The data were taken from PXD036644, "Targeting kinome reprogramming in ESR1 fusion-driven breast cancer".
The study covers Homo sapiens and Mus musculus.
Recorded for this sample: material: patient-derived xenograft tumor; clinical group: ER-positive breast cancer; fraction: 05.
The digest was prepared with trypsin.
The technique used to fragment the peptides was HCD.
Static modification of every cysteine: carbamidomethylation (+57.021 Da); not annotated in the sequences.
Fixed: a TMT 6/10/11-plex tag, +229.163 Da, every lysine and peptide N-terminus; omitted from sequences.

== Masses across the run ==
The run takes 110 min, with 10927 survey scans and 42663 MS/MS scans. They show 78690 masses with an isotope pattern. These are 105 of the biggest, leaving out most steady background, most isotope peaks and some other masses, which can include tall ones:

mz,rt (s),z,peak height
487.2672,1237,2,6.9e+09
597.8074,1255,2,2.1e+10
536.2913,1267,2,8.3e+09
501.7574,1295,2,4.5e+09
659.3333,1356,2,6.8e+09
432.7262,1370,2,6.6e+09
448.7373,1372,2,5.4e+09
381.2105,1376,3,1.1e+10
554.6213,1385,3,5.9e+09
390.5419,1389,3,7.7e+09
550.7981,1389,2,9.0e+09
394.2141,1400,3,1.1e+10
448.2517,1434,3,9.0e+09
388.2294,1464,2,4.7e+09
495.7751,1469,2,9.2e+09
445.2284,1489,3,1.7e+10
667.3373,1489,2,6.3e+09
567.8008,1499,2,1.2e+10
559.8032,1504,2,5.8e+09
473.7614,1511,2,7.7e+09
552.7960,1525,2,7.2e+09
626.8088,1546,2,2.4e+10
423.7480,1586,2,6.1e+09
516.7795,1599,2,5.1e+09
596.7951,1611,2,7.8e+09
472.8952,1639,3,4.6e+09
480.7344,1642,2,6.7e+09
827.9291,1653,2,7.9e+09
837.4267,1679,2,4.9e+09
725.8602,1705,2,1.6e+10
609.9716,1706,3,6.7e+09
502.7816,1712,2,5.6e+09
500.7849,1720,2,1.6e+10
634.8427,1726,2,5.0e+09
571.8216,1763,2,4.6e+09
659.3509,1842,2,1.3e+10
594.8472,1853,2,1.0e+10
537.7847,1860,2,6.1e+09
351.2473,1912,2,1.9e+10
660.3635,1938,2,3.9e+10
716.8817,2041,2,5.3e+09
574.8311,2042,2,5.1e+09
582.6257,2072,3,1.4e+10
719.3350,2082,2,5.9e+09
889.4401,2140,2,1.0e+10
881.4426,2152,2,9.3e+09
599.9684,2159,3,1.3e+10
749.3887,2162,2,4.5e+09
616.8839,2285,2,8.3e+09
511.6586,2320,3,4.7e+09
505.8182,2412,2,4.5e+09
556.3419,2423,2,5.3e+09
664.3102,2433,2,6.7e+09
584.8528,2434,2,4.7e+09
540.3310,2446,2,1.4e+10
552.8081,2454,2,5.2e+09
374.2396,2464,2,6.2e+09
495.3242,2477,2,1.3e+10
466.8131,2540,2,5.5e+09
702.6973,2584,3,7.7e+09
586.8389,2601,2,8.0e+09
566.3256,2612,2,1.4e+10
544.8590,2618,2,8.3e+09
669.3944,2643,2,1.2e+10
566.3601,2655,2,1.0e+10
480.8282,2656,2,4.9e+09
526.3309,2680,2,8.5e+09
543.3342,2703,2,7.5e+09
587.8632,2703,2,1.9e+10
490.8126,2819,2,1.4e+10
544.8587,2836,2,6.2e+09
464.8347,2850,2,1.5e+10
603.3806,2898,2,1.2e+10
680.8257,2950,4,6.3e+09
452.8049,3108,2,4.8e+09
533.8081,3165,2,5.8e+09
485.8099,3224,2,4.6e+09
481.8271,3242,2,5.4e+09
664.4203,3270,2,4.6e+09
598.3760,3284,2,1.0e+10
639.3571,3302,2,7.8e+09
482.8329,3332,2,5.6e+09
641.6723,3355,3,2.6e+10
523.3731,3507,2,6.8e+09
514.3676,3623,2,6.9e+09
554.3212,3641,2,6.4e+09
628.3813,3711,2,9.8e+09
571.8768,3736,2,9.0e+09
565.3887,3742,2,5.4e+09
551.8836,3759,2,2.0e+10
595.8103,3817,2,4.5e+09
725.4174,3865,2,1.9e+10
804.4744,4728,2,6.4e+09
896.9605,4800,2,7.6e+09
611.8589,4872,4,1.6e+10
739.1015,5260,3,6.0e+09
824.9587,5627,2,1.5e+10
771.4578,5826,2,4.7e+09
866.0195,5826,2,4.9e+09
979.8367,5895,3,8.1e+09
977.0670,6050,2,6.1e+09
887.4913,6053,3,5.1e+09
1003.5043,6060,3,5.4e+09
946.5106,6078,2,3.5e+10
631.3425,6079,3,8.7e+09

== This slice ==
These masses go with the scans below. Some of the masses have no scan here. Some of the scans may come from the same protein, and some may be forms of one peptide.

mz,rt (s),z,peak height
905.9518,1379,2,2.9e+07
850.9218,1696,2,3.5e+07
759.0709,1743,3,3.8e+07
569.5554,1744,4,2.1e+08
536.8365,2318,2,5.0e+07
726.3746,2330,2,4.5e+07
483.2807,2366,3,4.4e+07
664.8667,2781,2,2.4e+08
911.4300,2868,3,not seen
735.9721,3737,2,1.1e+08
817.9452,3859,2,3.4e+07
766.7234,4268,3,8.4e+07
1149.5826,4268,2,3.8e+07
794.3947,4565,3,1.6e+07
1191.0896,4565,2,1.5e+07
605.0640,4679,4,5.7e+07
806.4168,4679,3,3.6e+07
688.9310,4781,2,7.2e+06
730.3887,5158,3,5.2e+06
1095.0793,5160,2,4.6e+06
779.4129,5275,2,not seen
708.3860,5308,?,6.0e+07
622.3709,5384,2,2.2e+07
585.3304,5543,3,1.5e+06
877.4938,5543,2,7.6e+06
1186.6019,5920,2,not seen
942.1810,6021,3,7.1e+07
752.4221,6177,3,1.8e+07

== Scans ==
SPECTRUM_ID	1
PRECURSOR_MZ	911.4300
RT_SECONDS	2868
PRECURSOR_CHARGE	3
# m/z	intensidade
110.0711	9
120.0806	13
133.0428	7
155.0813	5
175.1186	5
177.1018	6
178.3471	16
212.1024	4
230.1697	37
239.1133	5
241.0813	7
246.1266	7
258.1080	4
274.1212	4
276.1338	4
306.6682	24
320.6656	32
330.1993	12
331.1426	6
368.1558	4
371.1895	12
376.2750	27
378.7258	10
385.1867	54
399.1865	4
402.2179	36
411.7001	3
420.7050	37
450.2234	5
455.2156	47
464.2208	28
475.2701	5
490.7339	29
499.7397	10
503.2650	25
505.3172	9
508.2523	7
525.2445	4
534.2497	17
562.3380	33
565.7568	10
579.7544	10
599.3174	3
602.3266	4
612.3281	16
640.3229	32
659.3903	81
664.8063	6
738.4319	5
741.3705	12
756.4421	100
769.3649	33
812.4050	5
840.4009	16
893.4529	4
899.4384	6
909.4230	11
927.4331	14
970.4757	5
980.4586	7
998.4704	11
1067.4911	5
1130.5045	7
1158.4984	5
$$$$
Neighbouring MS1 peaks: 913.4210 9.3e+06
Assignments: 376.2750 y1; 505.3172 y2; 562.3380 y3; 659.3903 y4; 330.1993 y4²⁺; 756.4421 y5; 378.7258 y5²⁺; 402.2179 b2; 503.2650 b3; 640.3229 b4; 320.6656 b4²⁺; 769.3649 b5; 385.1867 b5²⁺; 840.4009 b6; 420.7050 b6²⁺; 927.4331 b7; 464.2208 b7²⁺; 998.4704 b8; 499.7397 b8²⁺; 1158.4984 b9; 579.7544 b9²⁺; 664.8063 b11²⁺; 738.4319 y5-H2O; 411.7001 b6-H2O²⁺; 909.4230 b7-H2O; 455.2156 b7-H2O²⁺; 980.4586 b8-H2O; 490.7339 b8-H2O²⁺; 475.2701 a3; 612.3281 a4; 741.3705 a5; 812.4050 a6; 899.4384 a7; 970.4757 a8; 1130.5045 a9; 155.0813 int. PG; 239.1133 int. TH; 246.1266 int. CL-CO; 258.1080 int. QE; 274.1212 int. CL; 276.1338 int. FQ; 331.1426 int. CLG; 368.1558 int. THE; 110.0711 Imm-H; 120.0806 Imm-F; 133.0428 Imm-C(cam); 230.1697 intact tag
First choice: GDTHEASACLGFQEEDPPGEK, probability 99%

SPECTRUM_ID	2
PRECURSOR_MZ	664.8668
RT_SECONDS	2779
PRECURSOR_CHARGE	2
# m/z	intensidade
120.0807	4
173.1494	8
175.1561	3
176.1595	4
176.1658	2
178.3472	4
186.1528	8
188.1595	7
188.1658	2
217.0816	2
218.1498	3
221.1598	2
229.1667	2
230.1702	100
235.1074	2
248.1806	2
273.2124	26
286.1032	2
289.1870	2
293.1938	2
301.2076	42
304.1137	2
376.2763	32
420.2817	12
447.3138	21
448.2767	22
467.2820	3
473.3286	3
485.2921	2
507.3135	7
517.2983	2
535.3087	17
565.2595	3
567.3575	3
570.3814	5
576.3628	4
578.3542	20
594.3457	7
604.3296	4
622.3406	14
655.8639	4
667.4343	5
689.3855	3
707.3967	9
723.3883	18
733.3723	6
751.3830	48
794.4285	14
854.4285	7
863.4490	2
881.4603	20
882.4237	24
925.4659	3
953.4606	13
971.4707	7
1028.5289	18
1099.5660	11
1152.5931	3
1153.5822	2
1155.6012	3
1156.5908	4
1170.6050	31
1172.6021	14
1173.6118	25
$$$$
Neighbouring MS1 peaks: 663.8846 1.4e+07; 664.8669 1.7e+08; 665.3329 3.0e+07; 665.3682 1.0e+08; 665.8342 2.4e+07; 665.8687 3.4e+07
Assignments: 376.2763 y1; 447.3138 y2; 578.3542 y3; 707.3967 y4; 794.4285 y5; 881.4603 y6; 1028.5289 y7; 301.2076 b1; 448.2767 b2; 535.3087 b3; 622.3406 b4; 751.3830 b5; 882.4237 b6; 953.4606 b7; 689.3855 y4-H2O; 863.4490 y6-H2O; 517.2983 b3-H2O; 604.3296 b4-H2O; 733.3723 b5-H2O; 273.2124 a1; 420.2817 a2; 507.3135 a3; 594.3457 a4; 723.3883 a5; 854.4285 a6; 925.4659 a7; 655.8639 p-H2O²⁺; 217.0816 int. SE; 235.1074 int. FS; 286.1032 int. SSE-H2O; 304.1137 int. SSE; 120.0807 Imm-F; 230.1702 intact tag
First choice: AFSSEMAK, probability 99%

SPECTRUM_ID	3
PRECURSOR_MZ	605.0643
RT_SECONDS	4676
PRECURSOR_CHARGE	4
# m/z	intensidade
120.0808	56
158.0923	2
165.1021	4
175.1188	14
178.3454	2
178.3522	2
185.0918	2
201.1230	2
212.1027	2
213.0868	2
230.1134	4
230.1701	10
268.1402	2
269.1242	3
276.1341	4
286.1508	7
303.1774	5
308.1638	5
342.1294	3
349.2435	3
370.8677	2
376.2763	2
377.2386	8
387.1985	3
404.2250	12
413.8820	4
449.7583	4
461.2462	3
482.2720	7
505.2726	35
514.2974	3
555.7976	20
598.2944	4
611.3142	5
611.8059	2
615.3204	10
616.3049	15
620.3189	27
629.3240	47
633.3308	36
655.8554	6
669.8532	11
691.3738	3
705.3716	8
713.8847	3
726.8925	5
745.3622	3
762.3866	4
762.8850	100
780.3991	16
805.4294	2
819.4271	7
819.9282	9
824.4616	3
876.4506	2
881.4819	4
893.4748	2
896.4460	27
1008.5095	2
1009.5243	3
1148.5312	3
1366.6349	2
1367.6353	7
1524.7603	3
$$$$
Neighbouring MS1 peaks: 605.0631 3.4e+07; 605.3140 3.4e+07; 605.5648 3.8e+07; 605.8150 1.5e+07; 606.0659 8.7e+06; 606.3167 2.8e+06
Assignments: 175.1188 y1; 303.1774 y2; 404.2250 y3; 505.2726 y4; 633.3308 y5; 780.3991 y6; 893.4748 y7; 1008.5095 y8; 377.2386 b1; 514.2974 b2; 629.3240 b3; 449.7583 b5²⁺; 555.7976 b7²⁺; 370.8677 b7³⁺; 620.3189 b8²⁺; 413.8820 b8³⁺; 669.8532 b9²⁺; 705.3716 b10²⁺; 1524.7603 b11; 762.8850 b11²⁺; 819.4271 b12²⁺; 158.0923 y1-NH3; 286.1508 y2-NH3; 387.1985 y3-NH3; 615.3204 y5-H2O; 616.3049 y5-NH3; 308.1638 y5-H2O²⁺; 762.3866 y6-H2O; 876.4506 y7-NH3; 611.3142 b3-H2O; 881.4819 b5-NH3; 611.8059 b8-NH3²⁺; 349.2435 a1; 185.0918 int. PD-CO; 212.1027 int. QT-H2O; 213.0868 int. PD; 230.1134 int. QT; 276.1341 int. FQ; 342.1294 int. PDE; 482.2720 int. DLRP; 120.0808 Imm-F; 230.1701 intact tag; 819.9282 b12²⁺ 13C
First choice: FHDLRPDEVADLFQTTQR, probability 99%

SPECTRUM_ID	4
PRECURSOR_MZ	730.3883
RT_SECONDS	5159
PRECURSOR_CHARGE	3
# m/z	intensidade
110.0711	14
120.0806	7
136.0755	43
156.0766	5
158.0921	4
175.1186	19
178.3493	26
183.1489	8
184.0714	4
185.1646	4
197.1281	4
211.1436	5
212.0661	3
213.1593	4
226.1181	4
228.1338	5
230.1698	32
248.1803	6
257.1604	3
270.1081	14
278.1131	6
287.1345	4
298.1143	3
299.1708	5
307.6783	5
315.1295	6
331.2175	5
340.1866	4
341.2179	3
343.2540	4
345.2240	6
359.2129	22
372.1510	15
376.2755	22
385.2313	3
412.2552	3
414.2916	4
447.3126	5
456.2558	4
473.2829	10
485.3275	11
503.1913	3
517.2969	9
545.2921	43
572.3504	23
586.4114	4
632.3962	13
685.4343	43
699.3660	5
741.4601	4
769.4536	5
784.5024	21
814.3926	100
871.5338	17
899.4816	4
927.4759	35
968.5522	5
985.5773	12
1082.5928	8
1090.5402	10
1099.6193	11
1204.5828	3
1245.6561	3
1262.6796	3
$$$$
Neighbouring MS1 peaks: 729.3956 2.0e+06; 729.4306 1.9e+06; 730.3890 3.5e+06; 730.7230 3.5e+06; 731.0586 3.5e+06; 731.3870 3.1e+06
Assignments: 175.1186 y1; 345.2240 y3; 473.2829 y4; 572.3504 y5; 685.4343 y6; 784.5024 y7; 871.5338 y8; 985.5773 y9; 1099.6193 y10; 1262.6796 y11; 359.2129 b1; 545.2921 b2; 699.3660 b4; 814.3926 b5; 927.4759 b6; 1090.5402 b7; 1204.5828 b8; 158.0921 y1-NH3; 257.1604 y2-NH3; 456.2558 y4-NH3; 968.5522 y9-NH3; 1082.5928 y10-NH3; 1245.6561 y11-NH3; 331.2175 a1; 517.2969 a2; 899.4816 a6; 185.1646 int. VI-CO; 213.1593 int. VI; 228.1338 int. VQ; 270.1081 int. PGD; 278.1131 int. YN; 299.1708 int. VQA; 341.2179 int. IVQ; 412.2552 int. IVQA; 136.0755 Imm-Y; 230.1698 intact tag
First choice: EWPGDLYNNSVIVQAVR, probability 99%

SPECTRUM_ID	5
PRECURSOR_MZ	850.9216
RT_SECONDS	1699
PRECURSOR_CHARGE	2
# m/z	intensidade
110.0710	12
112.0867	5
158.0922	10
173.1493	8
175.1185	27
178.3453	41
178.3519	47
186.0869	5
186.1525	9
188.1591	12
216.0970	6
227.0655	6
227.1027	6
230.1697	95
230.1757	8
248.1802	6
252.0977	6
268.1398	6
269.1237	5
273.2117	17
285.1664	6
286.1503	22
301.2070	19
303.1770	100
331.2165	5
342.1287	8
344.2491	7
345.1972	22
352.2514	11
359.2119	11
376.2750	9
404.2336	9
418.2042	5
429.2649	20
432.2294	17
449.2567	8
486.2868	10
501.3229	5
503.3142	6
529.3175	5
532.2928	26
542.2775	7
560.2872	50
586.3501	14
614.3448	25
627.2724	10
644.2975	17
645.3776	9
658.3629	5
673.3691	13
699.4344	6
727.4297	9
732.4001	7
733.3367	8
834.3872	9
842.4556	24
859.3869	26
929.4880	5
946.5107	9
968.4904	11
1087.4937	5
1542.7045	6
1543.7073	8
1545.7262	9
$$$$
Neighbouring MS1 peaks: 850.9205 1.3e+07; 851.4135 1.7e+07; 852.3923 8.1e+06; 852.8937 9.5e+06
Assignments: 175.1185 y1; 303.1770 y2; 418.2042 y3; 644.2975 y5; 859.3869 y7; 1087.4937 y9; 301.2070 b1; 429.2649 b2; 486.2868 b3; 614.3448 b4; 727.4297 b5; 842.4556 b6; 929.4880 b7; 158.0922 y1-NH3; 285.1664 y2-H2O; 286.1503 y2-NH3; 627.2724 y5-NH3; 273.2117 a1; 586.3501 a4; 699.4344 a5; 342.1287 int. PED; 112.0867 Imm-R-NH3; 230.1697 intact tag
First choice: AQGQLDSQPEDQR, probability 99%

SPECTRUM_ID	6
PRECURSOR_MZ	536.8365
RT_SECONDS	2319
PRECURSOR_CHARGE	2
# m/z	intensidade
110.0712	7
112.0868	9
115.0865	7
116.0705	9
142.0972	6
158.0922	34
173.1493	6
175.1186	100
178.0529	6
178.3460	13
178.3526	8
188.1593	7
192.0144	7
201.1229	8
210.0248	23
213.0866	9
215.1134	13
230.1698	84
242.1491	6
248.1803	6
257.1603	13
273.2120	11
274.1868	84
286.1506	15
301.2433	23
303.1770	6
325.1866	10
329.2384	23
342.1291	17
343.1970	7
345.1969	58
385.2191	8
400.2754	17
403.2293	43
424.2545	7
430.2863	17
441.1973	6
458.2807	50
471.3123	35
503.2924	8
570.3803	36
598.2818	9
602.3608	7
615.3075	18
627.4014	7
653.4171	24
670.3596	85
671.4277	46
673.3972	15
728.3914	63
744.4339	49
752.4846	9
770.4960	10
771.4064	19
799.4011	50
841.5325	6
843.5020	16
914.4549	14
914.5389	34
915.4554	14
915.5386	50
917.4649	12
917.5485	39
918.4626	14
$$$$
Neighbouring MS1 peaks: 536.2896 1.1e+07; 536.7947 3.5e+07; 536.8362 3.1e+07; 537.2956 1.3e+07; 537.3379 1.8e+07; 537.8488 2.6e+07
Assignments: 175.1186 y1; 303.1770 y3; 503.2924 y5; 602.3608 y6; 673.3972 y7; 744.4339 y8; 329.2384 b1; 400.2754 b2; 471.3123 b3; 570.3803 b4; 671.4277 b5; 770.4960 b6; 841.5325 b7; 158.0922 y1-NH3; 215.1134 y2-NH3; 286.1506 y3-NH3; 385.2191 y4-NH3; 653.4171 b5-H2O; 752.4846 b6-H2O; 301.2433 a1; 242.1491 int. AAV; 343.1970 int. AAVT; 112.0868 Imm-R-NH3; 230.1698 intact tag
First choice: VAAVTVAGR, probability 99%
Likely also present: DLPDEVR/2 at m/z 536.79, with 274.1868 y2; 403.2293 y3; 458.2807 b2; 615.3075 y5; 670.3596 b4; 728.3914 y6; 799.4011 b5

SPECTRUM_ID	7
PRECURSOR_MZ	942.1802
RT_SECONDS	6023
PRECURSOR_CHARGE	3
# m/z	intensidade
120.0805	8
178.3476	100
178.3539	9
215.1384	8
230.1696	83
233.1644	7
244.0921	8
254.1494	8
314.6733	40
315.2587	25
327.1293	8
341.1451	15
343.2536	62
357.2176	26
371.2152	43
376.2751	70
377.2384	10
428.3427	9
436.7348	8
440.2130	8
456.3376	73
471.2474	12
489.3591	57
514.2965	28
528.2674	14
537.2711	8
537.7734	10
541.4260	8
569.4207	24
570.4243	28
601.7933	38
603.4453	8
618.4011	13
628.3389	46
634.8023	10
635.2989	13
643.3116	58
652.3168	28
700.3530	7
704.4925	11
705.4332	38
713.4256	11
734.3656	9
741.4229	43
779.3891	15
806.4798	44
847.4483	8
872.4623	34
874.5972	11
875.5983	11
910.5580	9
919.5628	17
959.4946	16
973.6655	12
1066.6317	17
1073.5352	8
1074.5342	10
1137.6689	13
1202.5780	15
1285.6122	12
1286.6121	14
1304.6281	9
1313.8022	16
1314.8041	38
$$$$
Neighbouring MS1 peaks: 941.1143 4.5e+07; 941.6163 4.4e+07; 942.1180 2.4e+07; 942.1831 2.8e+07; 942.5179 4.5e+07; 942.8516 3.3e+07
Assignments: 376.2751 y1; 489.3591 y2; 618.4011 y3; 705.4332 y4; 806.4798 y5; 919.5628 y6; 1066.6317 y7; 1137.6689 y8; 377.2384 b1; 514.2965 b2; 628.3389 b3; 314.6733 b3²⁺; 741.4229 b4; 371.2152 b4²⁺; 872.4623 b5; 436.7348 b5²⁺; 959.4946 b6; 1073.5352 b7; 537.2711 b7²⁺; 1202.5780 b8; 601.7933 b8²⁺; 652.3168 b9²⁺; 471.2474 b6-H2O²⁺; 528.2674 b7-H2O²⁺; 1285.6122 b9-H2O; 1286.6121 b9-NH3; 643.3116 b9-H2O²⁺; 713.4256 a4; 215.1384 int. TI; 244.0921 int. NE; 120.0805 Imm-F; 230.1696 intact tag; 537.7734 b7²⁺ 13C; 1074.5342 b7 13C
First choice: FHNIMSNETIGTLAFLTSEIK, probability 99%

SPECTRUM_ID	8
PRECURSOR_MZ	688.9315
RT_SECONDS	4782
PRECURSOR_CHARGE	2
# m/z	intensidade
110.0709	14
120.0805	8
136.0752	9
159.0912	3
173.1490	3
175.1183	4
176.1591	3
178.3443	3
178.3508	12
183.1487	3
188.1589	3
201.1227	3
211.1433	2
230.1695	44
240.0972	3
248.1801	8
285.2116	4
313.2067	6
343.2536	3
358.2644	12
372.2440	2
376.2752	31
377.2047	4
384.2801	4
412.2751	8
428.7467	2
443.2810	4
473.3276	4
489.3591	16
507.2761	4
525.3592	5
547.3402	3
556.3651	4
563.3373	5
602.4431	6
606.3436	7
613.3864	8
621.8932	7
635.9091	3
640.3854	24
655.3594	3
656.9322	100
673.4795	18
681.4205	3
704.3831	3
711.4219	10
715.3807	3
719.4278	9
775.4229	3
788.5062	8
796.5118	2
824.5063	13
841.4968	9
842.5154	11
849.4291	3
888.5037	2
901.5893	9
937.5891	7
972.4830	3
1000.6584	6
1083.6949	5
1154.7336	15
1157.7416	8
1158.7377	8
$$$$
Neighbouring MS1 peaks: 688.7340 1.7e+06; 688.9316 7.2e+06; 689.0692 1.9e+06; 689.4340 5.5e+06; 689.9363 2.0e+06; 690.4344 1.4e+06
Assignments: 376.2752 y1; 489.3591 y2; 602.4431 y3; 673.4795 y4; 788.5062 y5; 1000.6584 y7; 377.2047 b1; 704.3831 b4; 775.4229 b5; 888.5037 b6; 358.2644 y1-H2O; 525.3592 b3-CH4SO; 640.3854 b4-CH4SO; 711.4219 b5-CH4SO; 824.5063 b6-CH4SO; 937.5891 b7-CH4SO; 656.9322 p-CH4SO²⁺; 230.1695 intact tag
First choice: M[Oxidation]IVDALLK, probability 90%

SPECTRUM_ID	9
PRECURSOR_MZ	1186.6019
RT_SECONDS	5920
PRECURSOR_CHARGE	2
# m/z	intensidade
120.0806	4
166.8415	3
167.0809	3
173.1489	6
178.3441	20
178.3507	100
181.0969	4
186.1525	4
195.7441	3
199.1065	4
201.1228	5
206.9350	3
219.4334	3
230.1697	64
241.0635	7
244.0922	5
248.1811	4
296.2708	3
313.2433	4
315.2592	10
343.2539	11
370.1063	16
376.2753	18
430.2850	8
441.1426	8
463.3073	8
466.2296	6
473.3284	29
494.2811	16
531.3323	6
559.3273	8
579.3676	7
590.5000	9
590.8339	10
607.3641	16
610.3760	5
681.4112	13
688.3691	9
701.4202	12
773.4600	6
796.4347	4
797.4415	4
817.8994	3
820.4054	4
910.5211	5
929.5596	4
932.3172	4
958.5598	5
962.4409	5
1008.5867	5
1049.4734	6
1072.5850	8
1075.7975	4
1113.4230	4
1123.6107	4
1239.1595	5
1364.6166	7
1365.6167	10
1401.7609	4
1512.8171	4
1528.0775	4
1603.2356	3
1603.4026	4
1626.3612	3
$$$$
Assignments: 376.2753 y1; 463.3073 y2; 610.3760 y3; 681.4112 y4; 796.4347 y5; 1008.5867 y7; 1123.6107 y8; 343.2539 b1; 430.2850 b2; 559.3273 b3; 688.3691 b4; 962.4409 b6; 1049.4734 b7; 1364.6166 b10; 315.2592 a1; 531.3323 a3; 120.0806 Imm-F; 230.1697 intact tag; 1365.6167 b10 13C
First choice: LSEECNSLSDVLDAFSK, probability 99%

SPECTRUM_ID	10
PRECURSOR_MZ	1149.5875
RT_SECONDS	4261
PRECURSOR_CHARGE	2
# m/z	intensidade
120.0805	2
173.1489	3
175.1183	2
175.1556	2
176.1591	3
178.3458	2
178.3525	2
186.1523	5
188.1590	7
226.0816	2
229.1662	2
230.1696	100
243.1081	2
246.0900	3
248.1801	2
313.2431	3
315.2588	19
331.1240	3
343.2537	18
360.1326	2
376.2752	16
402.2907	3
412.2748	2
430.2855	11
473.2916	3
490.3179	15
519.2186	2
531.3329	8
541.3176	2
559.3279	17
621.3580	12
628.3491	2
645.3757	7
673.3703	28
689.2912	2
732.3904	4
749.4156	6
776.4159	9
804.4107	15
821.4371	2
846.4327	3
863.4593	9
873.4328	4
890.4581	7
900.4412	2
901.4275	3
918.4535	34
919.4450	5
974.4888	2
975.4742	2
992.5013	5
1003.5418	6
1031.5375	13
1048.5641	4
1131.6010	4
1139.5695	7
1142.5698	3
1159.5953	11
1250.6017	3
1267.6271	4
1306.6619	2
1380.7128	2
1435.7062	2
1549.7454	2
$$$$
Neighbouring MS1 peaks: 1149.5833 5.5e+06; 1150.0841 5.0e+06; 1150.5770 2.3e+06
Assignments: 376.2752 y1; 490.3179 y2; 621.3580 y3; 749.4156 y4; 863.4593 y5; 992.5013 y6; 1139.5695 y7; 1267.6271 y8; 1380.7128 y9; 343.2537 b1; 430.2855 b2; 559.3279 b3; 673.3703 b4; 804.4107 b5; 918.4535 b6; 1031.5375 b7; 1159.5953 b8; 1306.6619 b9; 1435.7062 b10; 1549.7454 b11; 473.2916 y2-NH3; 732.3904 y4-NH3; 846.4327 y5-NH3; 974.4888 y6-H2O; 975.4742 y6-NH3; 1250.6017 y8-NH3; 412.2748 b2-H2O; 541.3176 b3-H2O; 900.4412 b6-H2O; 901.4275 b6-NH3; 1142.5698 b8-NH3; 315.2588 a1; 402.2907 a2; 531.3329 a3; 645.3757 a4; 776.4159 a5; 890.4581 a6; 1003.5418 a7; 1131.6010 a8; 243.1081 int. NQ; 246.0900 int. NM; 331.1240 int. SEN; 360.1326 int. NMN; 519.2186 int. QFEN; 120.0805 Imm-F; 230.1696 intact tag
First choice: ISENMNLQFENQMNK, probability 99%

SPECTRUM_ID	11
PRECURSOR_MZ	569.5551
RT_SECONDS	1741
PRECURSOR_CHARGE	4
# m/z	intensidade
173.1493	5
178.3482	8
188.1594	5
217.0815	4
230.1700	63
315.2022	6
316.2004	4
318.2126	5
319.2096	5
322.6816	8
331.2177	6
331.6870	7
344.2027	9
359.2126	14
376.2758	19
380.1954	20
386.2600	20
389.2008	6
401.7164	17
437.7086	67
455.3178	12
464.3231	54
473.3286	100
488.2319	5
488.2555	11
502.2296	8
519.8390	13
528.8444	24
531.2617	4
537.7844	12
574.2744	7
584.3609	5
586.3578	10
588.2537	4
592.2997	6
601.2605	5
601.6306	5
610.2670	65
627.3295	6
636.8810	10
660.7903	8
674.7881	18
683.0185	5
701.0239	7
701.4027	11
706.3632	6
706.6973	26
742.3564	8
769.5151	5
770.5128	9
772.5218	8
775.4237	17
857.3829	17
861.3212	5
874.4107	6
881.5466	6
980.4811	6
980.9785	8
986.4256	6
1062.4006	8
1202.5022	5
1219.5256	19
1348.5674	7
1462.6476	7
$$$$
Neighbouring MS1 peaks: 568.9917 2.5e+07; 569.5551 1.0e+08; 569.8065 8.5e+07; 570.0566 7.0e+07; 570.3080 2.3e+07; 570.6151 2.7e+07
Assignments: 376.2758 y1; 473.3286 y2; 464.3231 y4²⁺; 528.8444 y5²⁺; 586.3578 y6²⁺; 636.8810 y7²⁺; 701.4027 y8²⁺; 359.2126 b1; 488.2555 b2; 322.6816 b3²⁺; 380.1954 b4²⁺; 874.4107 b5; 437.7086 b5²⁺; 502.2296 b6²⁺; 1219.5256 b8; 610.2670 b8²⁺; 1348.5674 b9; 674.7881 b9²⁺; 601.6306 b11³⁺; 455.3178 y2-H2O; 519.8390 y5-H2O²⁺; 627.3295 b3-NH3; 742.3564 b4-NH3; 857.3829 b5-NH3; 986.4256 b6-NH3; 1202.5022 b8-NH3; 601.2605 b8-H2O²⁺; 331.2177 a1; 217.0815 int. TD; 584.3609 int. EPK; 230.1700 intact tag
First choice: EERDDETDEPKPK, probability 99%

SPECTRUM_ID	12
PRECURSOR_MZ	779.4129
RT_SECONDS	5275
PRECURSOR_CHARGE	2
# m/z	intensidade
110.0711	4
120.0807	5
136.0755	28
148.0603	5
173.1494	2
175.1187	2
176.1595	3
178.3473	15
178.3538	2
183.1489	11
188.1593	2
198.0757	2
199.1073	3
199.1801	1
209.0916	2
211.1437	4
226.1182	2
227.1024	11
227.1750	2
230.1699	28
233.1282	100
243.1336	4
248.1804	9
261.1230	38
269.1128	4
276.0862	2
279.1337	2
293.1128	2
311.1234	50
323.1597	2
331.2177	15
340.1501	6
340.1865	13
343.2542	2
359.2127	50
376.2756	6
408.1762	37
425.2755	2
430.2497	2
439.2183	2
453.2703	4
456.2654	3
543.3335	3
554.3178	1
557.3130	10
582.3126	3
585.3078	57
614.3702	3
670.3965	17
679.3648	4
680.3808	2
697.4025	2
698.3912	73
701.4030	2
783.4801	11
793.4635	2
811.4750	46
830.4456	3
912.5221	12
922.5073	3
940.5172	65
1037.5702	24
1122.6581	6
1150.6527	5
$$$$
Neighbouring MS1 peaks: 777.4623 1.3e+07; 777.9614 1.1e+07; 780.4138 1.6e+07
Assignments: 148.0603 y1; 311.1234 y2; 408.1762 y3; 359.2127 b1; 456.2654 b2; 585.3078 b3; 698.3912 b4; 811.4750 b5; 940.5172 b6; 1037.5702 b7; 1150.6527 b8; 293.1128 y2-H2O; 680.3808 b4-H2O; 793.4635 b5-H2O; 922.5073 b6-H2O; 331.2177 a1; 557.3130 a3; 670.3965 a4; 783.4801 a5; 912.5221 a6; 1122.6581 a8; 183.1489 int. PI-CO; 199.1073 int. PE-CO; 199.1801 int. LL-CO; 209.0916 int. PE-H2O; 211.1437 int. PI; 227.1024 int. PE; 227.1750 int. LL; 233.1282 int. PY-CO; 243.1336 int. EL; 261.1230 int. PY; 340.1865 int. PEL; 453.2703 int. PELL; 582.3126 int. PELLE; 679.3648 int. PELLEP; 136.0755 Imm-Y; 230.1699 intact tag
First choice: EPELLEPIPYE, probability 99%

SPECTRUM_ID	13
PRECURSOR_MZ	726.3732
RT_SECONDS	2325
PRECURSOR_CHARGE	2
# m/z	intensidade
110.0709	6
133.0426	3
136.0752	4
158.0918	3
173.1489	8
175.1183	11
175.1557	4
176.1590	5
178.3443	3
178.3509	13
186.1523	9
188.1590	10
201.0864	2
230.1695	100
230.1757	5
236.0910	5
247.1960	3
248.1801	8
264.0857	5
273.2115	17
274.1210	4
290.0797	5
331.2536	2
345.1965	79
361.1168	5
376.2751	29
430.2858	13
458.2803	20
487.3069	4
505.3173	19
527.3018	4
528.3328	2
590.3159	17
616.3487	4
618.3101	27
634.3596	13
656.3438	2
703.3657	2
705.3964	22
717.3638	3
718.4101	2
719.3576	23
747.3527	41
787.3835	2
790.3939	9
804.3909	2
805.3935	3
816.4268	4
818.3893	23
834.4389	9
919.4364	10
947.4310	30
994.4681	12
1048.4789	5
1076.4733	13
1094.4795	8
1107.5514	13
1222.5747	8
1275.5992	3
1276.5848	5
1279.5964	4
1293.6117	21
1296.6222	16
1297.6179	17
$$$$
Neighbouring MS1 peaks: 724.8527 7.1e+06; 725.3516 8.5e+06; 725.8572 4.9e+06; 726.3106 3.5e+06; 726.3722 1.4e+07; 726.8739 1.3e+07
Assignments: 376.2751 y1; 505.3173 y2; 634.3596 y3; 705.3964 y4; 834.4389 y5; 994.4681 y6; 1107.5514 y7; 345.1965 b1; 458.2803 b2; 618.3101 b3; 747.3527 b4; 818.3893 b5; 947.4310 b6; 1076.4733 b7; 487.3069 y2-H2O; 616.3487 y3-H2O; 816.4268 y5-H2O; 430.2858 a2; 590.3159 a3; 719.3576 a4; 790.3939 a5; 919.4364 a6; 1048.4789 a7; 717.3638 p-H2O²⁺; 201.0864 int. EA; 274.1210 int. LC; 290.0797 int. CE; 361.1168 int. CEA; 133.0426 Imm-C(cam); 230.1695 intact tag
First choice: DLCEAEEK, probability 99%

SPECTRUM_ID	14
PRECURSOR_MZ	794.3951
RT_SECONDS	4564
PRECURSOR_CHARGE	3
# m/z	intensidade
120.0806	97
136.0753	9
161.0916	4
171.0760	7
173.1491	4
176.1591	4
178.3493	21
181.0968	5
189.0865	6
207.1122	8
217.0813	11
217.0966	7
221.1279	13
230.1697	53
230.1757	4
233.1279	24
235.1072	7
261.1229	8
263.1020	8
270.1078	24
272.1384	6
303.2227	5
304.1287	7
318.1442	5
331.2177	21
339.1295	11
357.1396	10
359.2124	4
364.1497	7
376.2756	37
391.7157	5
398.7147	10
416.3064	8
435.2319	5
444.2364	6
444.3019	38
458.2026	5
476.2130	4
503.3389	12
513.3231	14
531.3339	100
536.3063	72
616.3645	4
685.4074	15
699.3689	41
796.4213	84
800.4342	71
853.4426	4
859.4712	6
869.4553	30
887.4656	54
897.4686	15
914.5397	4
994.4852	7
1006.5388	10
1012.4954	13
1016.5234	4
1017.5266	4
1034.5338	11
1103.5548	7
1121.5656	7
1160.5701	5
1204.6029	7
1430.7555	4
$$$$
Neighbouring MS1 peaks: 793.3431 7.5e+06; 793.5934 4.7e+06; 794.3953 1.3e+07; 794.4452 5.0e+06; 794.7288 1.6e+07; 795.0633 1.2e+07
Assignments: 376.2756 y1; 536.3063 y2; 699.3689 y3; 796.4213 y4; 398.7147 y4²⁺; 897.4686 y5; 1012.4954 y6; 331.2177 b1; 444.3019 b2; 531.3339 b3; 685.4074 b5; 800.4342 b6; 887.4656 b7; 1034.5338 b8; 1121.5656 b9; 994.4852 y6-H2O; 513.3231 b3-H2O; 869.4553 b7-H2O; 1016.5234 b8-H2O; 1103.5548 b9-H2O; 1204.6029 b10-H2O; 303.2227 a1; 416.3064 a2; 503.3389 a3; 859.4712 a7; 1006.5388 a8; 161.0916 int. ST-CO; 171.0760 int. ST-H2O; 189.0865 int. ST; 207.1122 int. SF-CO; 217.0813 int. DT; 217.0966 int. SF-H2O; 233.1279 int. PY-CO; 235.1072 int. SF; 261.1229 int. PY; 263.1020 int. FD; 270.1078 int. PGD; 357.1396 int. SPGD; 364.1497 int. TFD; 120.0806 Imm-F; 136.0753 Imm-Y; 230.1697 intact tag; 1017.5266 b8-H2O 13C
First choice: TLSPGDSFSTFDTPYCK, probability 99%

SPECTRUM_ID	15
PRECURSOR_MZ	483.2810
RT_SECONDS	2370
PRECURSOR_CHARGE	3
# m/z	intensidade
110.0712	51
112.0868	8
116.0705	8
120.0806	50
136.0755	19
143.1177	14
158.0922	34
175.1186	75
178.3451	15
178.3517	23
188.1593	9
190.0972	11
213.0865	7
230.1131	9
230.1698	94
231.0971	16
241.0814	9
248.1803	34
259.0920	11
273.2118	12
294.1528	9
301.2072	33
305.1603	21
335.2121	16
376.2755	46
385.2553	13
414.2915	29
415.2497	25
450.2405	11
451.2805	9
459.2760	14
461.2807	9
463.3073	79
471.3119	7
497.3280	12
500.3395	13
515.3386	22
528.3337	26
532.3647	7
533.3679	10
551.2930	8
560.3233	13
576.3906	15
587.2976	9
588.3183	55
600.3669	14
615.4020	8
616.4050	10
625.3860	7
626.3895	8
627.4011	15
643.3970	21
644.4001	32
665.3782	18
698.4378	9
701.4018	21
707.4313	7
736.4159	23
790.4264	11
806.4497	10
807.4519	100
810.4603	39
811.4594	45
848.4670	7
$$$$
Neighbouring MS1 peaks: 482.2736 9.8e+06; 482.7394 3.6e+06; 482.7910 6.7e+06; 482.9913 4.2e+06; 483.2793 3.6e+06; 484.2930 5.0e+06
Assignments: 376.2755 y1; 463.3073 y2; 600.3669 y3; 459.2760 b2; 588.3183 b3; 701.4018 b4; 848.4670 b5; 560.3233 a3; 110.0712 Imm-H; 120.0806 Imm-F; 230.1698 intact tag
First choice: TQEIFHSK, probability 99%

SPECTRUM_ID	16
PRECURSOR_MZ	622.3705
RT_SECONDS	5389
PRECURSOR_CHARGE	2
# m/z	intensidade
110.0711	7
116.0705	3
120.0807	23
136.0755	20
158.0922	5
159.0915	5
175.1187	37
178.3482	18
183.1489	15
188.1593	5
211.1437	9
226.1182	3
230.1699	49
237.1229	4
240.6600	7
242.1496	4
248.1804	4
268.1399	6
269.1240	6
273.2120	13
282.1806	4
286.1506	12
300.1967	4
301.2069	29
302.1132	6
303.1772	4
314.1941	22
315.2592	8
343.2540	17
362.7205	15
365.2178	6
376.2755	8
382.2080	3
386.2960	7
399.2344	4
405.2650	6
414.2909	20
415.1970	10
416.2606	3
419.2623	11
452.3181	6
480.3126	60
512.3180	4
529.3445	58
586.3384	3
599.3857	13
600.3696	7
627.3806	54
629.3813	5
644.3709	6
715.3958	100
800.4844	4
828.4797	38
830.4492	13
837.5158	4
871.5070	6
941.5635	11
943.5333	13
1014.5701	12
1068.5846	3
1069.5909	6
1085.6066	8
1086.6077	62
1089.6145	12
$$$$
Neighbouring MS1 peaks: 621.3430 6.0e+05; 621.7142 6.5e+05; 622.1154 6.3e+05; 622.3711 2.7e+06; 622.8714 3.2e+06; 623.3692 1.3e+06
Assignments: 175.1187 y1; 303.1772 y2; 416.2606 y3; 529.3445 y4; 644.3709 y5; 830.4492 y6; 943.5333 y7; 301.2069 b1; 414.2909 b2; 600.3696 b3; 715.3958 b4; 828.4797 b5; 941.5635 b6; 158.0922 y1-NH3; 286.1506 y2-NH3; 399.2344 y3-NH3; 512.3180 y4-NH3; 273.2120 a1; 386.2960 a2; 800.4844 a5; 242.1496 int. LQ; 302.1132 int. WD; 415.1970 int. IWD; 159.0915 Imm-W; 230.1699 intact tag
First choice: AIWDLLQR, probability 99%

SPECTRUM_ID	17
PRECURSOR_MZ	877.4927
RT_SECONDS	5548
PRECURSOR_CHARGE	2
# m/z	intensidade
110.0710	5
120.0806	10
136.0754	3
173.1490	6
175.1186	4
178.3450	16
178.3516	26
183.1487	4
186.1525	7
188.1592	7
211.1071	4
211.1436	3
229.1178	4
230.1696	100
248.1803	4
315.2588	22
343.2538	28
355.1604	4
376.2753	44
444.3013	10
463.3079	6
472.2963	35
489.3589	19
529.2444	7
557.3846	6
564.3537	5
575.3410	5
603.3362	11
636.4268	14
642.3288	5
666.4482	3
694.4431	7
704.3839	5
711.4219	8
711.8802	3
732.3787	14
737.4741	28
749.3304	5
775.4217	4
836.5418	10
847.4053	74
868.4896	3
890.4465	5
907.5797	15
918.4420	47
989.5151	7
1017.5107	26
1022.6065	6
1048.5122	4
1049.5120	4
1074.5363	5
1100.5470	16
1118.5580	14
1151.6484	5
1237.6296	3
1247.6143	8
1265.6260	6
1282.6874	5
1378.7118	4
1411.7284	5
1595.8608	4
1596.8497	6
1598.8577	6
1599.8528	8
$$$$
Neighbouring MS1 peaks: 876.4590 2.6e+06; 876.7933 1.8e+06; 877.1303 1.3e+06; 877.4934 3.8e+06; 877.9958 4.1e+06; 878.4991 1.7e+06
Assignments: 376.2753 y1; 489.3589 y2; 636.4268 y3; 737.4741 y4; 836.5418 y5; 907.5797 y6; 1022.6065 y7; 1151.6484 y8; 1282.6874 y9; 1411.7284 y10; 343.2538 b1; 472.2963 b2; 603.3362 b3; 732.3787 b4; 847.4053 b5; 918.4420 b6; 1017.5107 b7; 1118.5580 b8; 1265.6260 b9; 1378.7118 b10; 1100.5470 b8-H2O; 1247.6143 b9-H2O; 315.2588 a1; 444.3013 a2; 575.3410 a3; 704.3839 a4; 890.4465 a6; 989.5151 a7; 1237.6296 a9; 868.4896 p-H2O²⁺; 120.0806 Imm-F; 230.1696 intact tag
First choice: LEMEDAVTFLK, probability 99%

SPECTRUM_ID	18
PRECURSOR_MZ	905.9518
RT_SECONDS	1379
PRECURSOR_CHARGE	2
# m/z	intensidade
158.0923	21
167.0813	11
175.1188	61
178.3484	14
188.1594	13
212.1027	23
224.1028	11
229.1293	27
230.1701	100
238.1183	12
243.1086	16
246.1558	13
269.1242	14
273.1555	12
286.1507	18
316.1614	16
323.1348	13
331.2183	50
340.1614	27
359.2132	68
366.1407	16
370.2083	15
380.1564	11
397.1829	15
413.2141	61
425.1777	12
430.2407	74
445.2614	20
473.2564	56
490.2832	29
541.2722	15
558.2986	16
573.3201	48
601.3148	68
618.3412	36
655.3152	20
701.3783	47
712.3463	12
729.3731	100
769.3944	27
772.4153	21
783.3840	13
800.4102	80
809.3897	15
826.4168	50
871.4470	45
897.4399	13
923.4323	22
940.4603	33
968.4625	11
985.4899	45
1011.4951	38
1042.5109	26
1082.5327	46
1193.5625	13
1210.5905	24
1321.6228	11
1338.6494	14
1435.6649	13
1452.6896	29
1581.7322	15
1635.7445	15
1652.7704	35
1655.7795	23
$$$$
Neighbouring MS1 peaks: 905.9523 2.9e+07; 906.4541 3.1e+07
Assignments: 175.1188 y1; 246.1558 y2; 430.2407 y4; 558.2986 y5; 769.3944 y7; 826.4168 y8; 940.4603 y9; 1011.4951 y10; 1082.5327 y11; 1210.5905 y12; 1338.6494 y13; 1452.6896 y14; 359.2132 b1; 473.2564 b2; 601.3148 b3; 729.3731 b4; 800.4102 b5; 871.4470 b6; 985.4899 b7; 1042.5109 b8; 158.0923 y1-NH3; 229.1293 y2-NH3; 316.1614 y3-NH3; 413.2141 y4-NH3; 541.2722 y5-NH3; 655.3152 y6-NH3; 809.3897 y8-NH3; 923.4323 y9-NH3; 1193.5625 y12-NH3; 1321.6228 y13-NH3; 1435.6649 y14-NH3; 712.3463 b4-NH3; 783.3840 b5-NH3; 968.4625 b7-NH3; 331.2183 a1; 445.2614 a2; 573.3201 a3; 701.3783 a4; 772.4153 a5; 897.4399 p-NH3²⁺; 212.1027 int. PN; 243.1086 int. NQ; 269.1242 int. NGP; 340.1614 int. PNQ; 397.1829 int. GPNQ; 230.1701 intact tag
First choice: ENQQAANGPNQPSAR, probability 99%

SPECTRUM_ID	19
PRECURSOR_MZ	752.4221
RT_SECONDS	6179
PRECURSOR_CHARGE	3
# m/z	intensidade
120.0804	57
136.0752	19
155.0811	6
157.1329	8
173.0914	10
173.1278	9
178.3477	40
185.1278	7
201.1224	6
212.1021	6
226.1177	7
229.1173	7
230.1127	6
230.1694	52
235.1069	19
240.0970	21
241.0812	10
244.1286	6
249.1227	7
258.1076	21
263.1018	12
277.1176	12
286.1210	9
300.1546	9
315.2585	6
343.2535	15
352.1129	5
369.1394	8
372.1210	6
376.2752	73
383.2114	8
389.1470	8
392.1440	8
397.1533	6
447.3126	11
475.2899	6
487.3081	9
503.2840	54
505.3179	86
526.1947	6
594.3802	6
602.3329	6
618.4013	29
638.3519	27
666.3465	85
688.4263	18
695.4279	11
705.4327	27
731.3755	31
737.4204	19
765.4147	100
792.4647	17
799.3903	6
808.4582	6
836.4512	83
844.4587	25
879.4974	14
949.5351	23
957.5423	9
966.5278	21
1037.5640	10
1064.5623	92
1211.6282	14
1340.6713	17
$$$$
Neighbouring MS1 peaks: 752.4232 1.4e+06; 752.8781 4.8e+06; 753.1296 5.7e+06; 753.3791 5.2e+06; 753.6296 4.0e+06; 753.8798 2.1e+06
Assignments: 376.2752 y1; 447.3126 y2; 594.3802 y3; 695.4279 y4; 602.3329 b4; 731.3755 b5; 844.4587 b6; 957.5423 b7; 120.0804 Imm-F; 230.1694 intact tag
First choice: ETAAEILFDEVLTFAK, probability 99%
Likely also present: LCYVALDFEQEMATAASSSSLEK/4 at m/z 752.88, with 503.2840 b2; 505.3179 y2; 618.4013 y3; 666.3465 b3; 705.4327 y4; 765.4147 b4; 792.4647 y5; 836.4512 b5; 879.4974 y6; 949.5351 b6; 966.5278 y7; 1037.5640 y8; 1064.5623 b7; 1211.6282 b8; 1340.6713 b9

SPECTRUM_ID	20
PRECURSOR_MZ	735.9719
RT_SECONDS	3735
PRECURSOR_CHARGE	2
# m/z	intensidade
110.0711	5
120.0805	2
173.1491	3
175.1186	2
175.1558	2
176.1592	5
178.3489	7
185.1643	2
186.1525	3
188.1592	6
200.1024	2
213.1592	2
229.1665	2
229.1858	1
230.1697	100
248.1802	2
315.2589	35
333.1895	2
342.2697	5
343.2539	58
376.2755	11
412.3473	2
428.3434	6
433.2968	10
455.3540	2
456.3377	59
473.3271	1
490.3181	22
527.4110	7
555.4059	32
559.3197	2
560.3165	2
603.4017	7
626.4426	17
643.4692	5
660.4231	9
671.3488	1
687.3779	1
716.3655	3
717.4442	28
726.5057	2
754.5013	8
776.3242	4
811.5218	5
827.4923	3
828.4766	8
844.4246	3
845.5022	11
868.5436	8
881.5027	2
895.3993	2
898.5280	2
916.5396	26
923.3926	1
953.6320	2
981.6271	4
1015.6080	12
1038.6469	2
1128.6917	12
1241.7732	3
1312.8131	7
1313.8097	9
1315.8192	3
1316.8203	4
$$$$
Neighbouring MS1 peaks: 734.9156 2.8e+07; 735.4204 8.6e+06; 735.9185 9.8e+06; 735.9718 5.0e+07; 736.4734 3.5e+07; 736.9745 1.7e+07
Assignments: 376.2755 y1; 433.2968 y2; 490.3181 y3; 603.4017 y4; 660.4231 y5; 717.4442 y6; 845.5022 y7; 916.5396 y8; 1015.6080 y9; 1128.6917 y10; 343.2539 b1; 456.3377 b2; 555.4059 b3; 626.4426 b4; 754.5013 b5; 811.5218 b6; 868.5436 b7; 981.6271 b8; 1038.6469 b9; 828.4766 y7-NH3; 315.2589 a1; 428.3434 a2; 527.4110 a3; 726.5057 a5; 953.6320 a8; 185.1643 int. LV-CO; 200.1024 int. AQ; 213.1592 int. LV; 230.1697 intact tag
First choice: ILVAQGGLGGK, probability 99%

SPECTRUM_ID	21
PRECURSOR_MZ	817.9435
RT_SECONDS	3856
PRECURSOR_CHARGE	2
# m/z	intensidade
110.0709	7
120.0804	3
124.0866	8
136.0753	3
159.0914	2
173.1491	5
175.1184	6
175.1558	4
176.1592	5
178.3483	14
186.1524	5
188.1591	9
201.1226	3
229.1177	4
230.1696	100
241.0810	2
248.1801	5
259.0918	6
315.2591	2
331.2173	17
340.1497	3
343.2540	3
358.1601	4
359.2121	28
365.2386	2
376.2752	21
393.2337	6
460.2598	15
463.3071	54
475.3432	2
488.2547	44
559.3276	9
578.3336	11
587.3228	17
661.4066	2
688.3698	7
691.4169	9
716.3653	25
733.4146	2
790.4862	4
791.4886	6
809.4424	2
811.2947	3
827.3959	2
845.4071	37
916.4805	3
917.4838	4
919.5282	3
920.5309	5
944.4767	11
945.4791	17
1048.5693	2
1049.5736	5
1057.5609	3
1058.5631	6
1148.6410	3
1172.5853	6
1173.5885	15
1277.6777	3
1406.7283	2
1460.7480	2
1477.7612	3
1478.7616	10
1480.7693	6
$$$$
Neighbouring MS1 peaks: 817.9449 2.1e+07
Assignments: 376.2752 y1; 463.3071 y2; 578.3336 y3; 691.4169 y4; 790.4862 y5; 919.5282 y6; 1048.5693 y7; 359.2121 b1; 488.2547 b2; 587.3228 b3; 716.3653 b4; 845.4071 b5; 944.4767 b6; 1057.5609 b7; 1172.5853 b8; 827.3959 b5-H2O; 331.2173 a1; 559.3276 a3; 688.3698 a4; 916.4805 a6; 201.1226 int. EV-CO; 229.1177 int. EV; 241.0810 int. EE-H2O; 259.0918 int. EE; 340.1497 int. EVE-H2O; 358.1601 int. EVE; 230.1696 intact tag
First choice: EEVEEVLDSK, probability 99%

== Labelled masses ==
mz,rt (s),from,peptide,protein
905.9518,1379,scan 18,ENQQAANGPNQPSAR,Ybx3
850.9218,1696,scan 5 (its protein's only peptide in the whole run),AQGQLDSQPEDQR,PHLDB3 (rests on one peptide)
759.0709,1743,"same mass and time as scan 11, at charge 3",EERDDETDEPKPK,CCAR1
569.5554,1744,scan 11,EERDDETDEPKPK,CCAR1
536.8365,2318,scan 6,VAAVTVAGR,DHX35
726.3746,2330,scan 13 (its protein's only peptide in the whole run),DLCEAEEK,SCFD2 (rests on one peptide)
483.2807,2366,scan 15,TQEIFHSK,RAI1
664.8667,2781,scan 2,AFSSEMAK,PARP9
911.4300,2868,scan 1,GDTHEASACLGFQEEDPPGEK,RAI1
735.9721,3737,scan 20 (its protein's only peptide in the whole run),ILVAQGGLGGK,GTPBP10 (rests on one peptide)
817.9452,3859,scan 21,EEVEEVLDSK,RAI1
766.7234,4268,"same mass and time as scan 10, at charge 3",ISENMNLQFENQMNK,CCAR1
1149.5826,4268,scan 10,ISENMNLQFENQMNK,CCAR1
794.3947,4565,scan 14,TLSPGDSFSTFDTPYCK,Nit2
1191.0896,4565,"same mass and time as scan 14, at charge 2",TLSPGDSFSTFDTPYCK,Nit2
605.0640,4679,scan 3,FHDLRPDEVADLFQTTQR,FHIT
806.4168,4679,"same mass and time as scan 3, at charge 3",FHDLRPDEVADLFQTTQR,FHIT
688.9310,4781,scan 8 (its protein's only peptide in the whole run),M[Oxidation]IVDALLK,OR4C16 (rests on one peptide)
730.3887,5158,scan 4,EWPGDLYNNSVIVQAVR,VPS41
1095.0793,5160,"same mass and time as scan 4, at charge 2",EWPGDLYNNSVIVQAVR,VPS41
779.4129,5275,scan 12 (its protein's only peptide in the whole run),EPELLEPIPYE,RPL21 (rests on one peptide)
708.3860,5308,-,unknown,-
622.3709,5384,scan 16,AIWDLLQR,ABCA3
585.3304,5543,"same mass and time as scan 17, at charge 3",LEMEDAVTFLK,FASTKD2
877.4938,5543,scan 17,LEMEDAVTFLK,FASTKD2
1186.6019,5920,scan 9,LSEECNSLSDVLDAFSK,FASTKD2
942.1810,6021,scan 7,FHNIMSNETIGTLAFLTSEIK,UBE4A
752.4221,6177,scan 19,ETAAEILFDEVLTFAK,PARP9

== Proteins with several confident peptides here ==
- Scans 1, 15 and 21: 3 peptides of Retinoic acid-induced protein 1 (RAI1, Q7Z5J4). These scans cover residues 782-802, 902-911 and 1152-1159 of its 1906 residues.
- Scans 2 and 19: 2 peptides of Protein mono-ADP-ribosyltransferase PARP9 (PARP9, Q8IXQ6). These scans cover residues 440-455 and 478-485 of its 854 residues.
- Scans 9 and 17: 2 peptides of FAST kinase domain-containing protein 2, mitochondrial (FASTKD2, Q9NYY8). These scans cover residues 159-175 and 680-690 of its 710 residues.
- Scans 10 and 11: 2 peptides of Cell division cycle and apoptosis regulator protein 1 (CCAR1, Q8IX12). These scans cover residues 816-828 and 1099-1113 of its 1150 residues.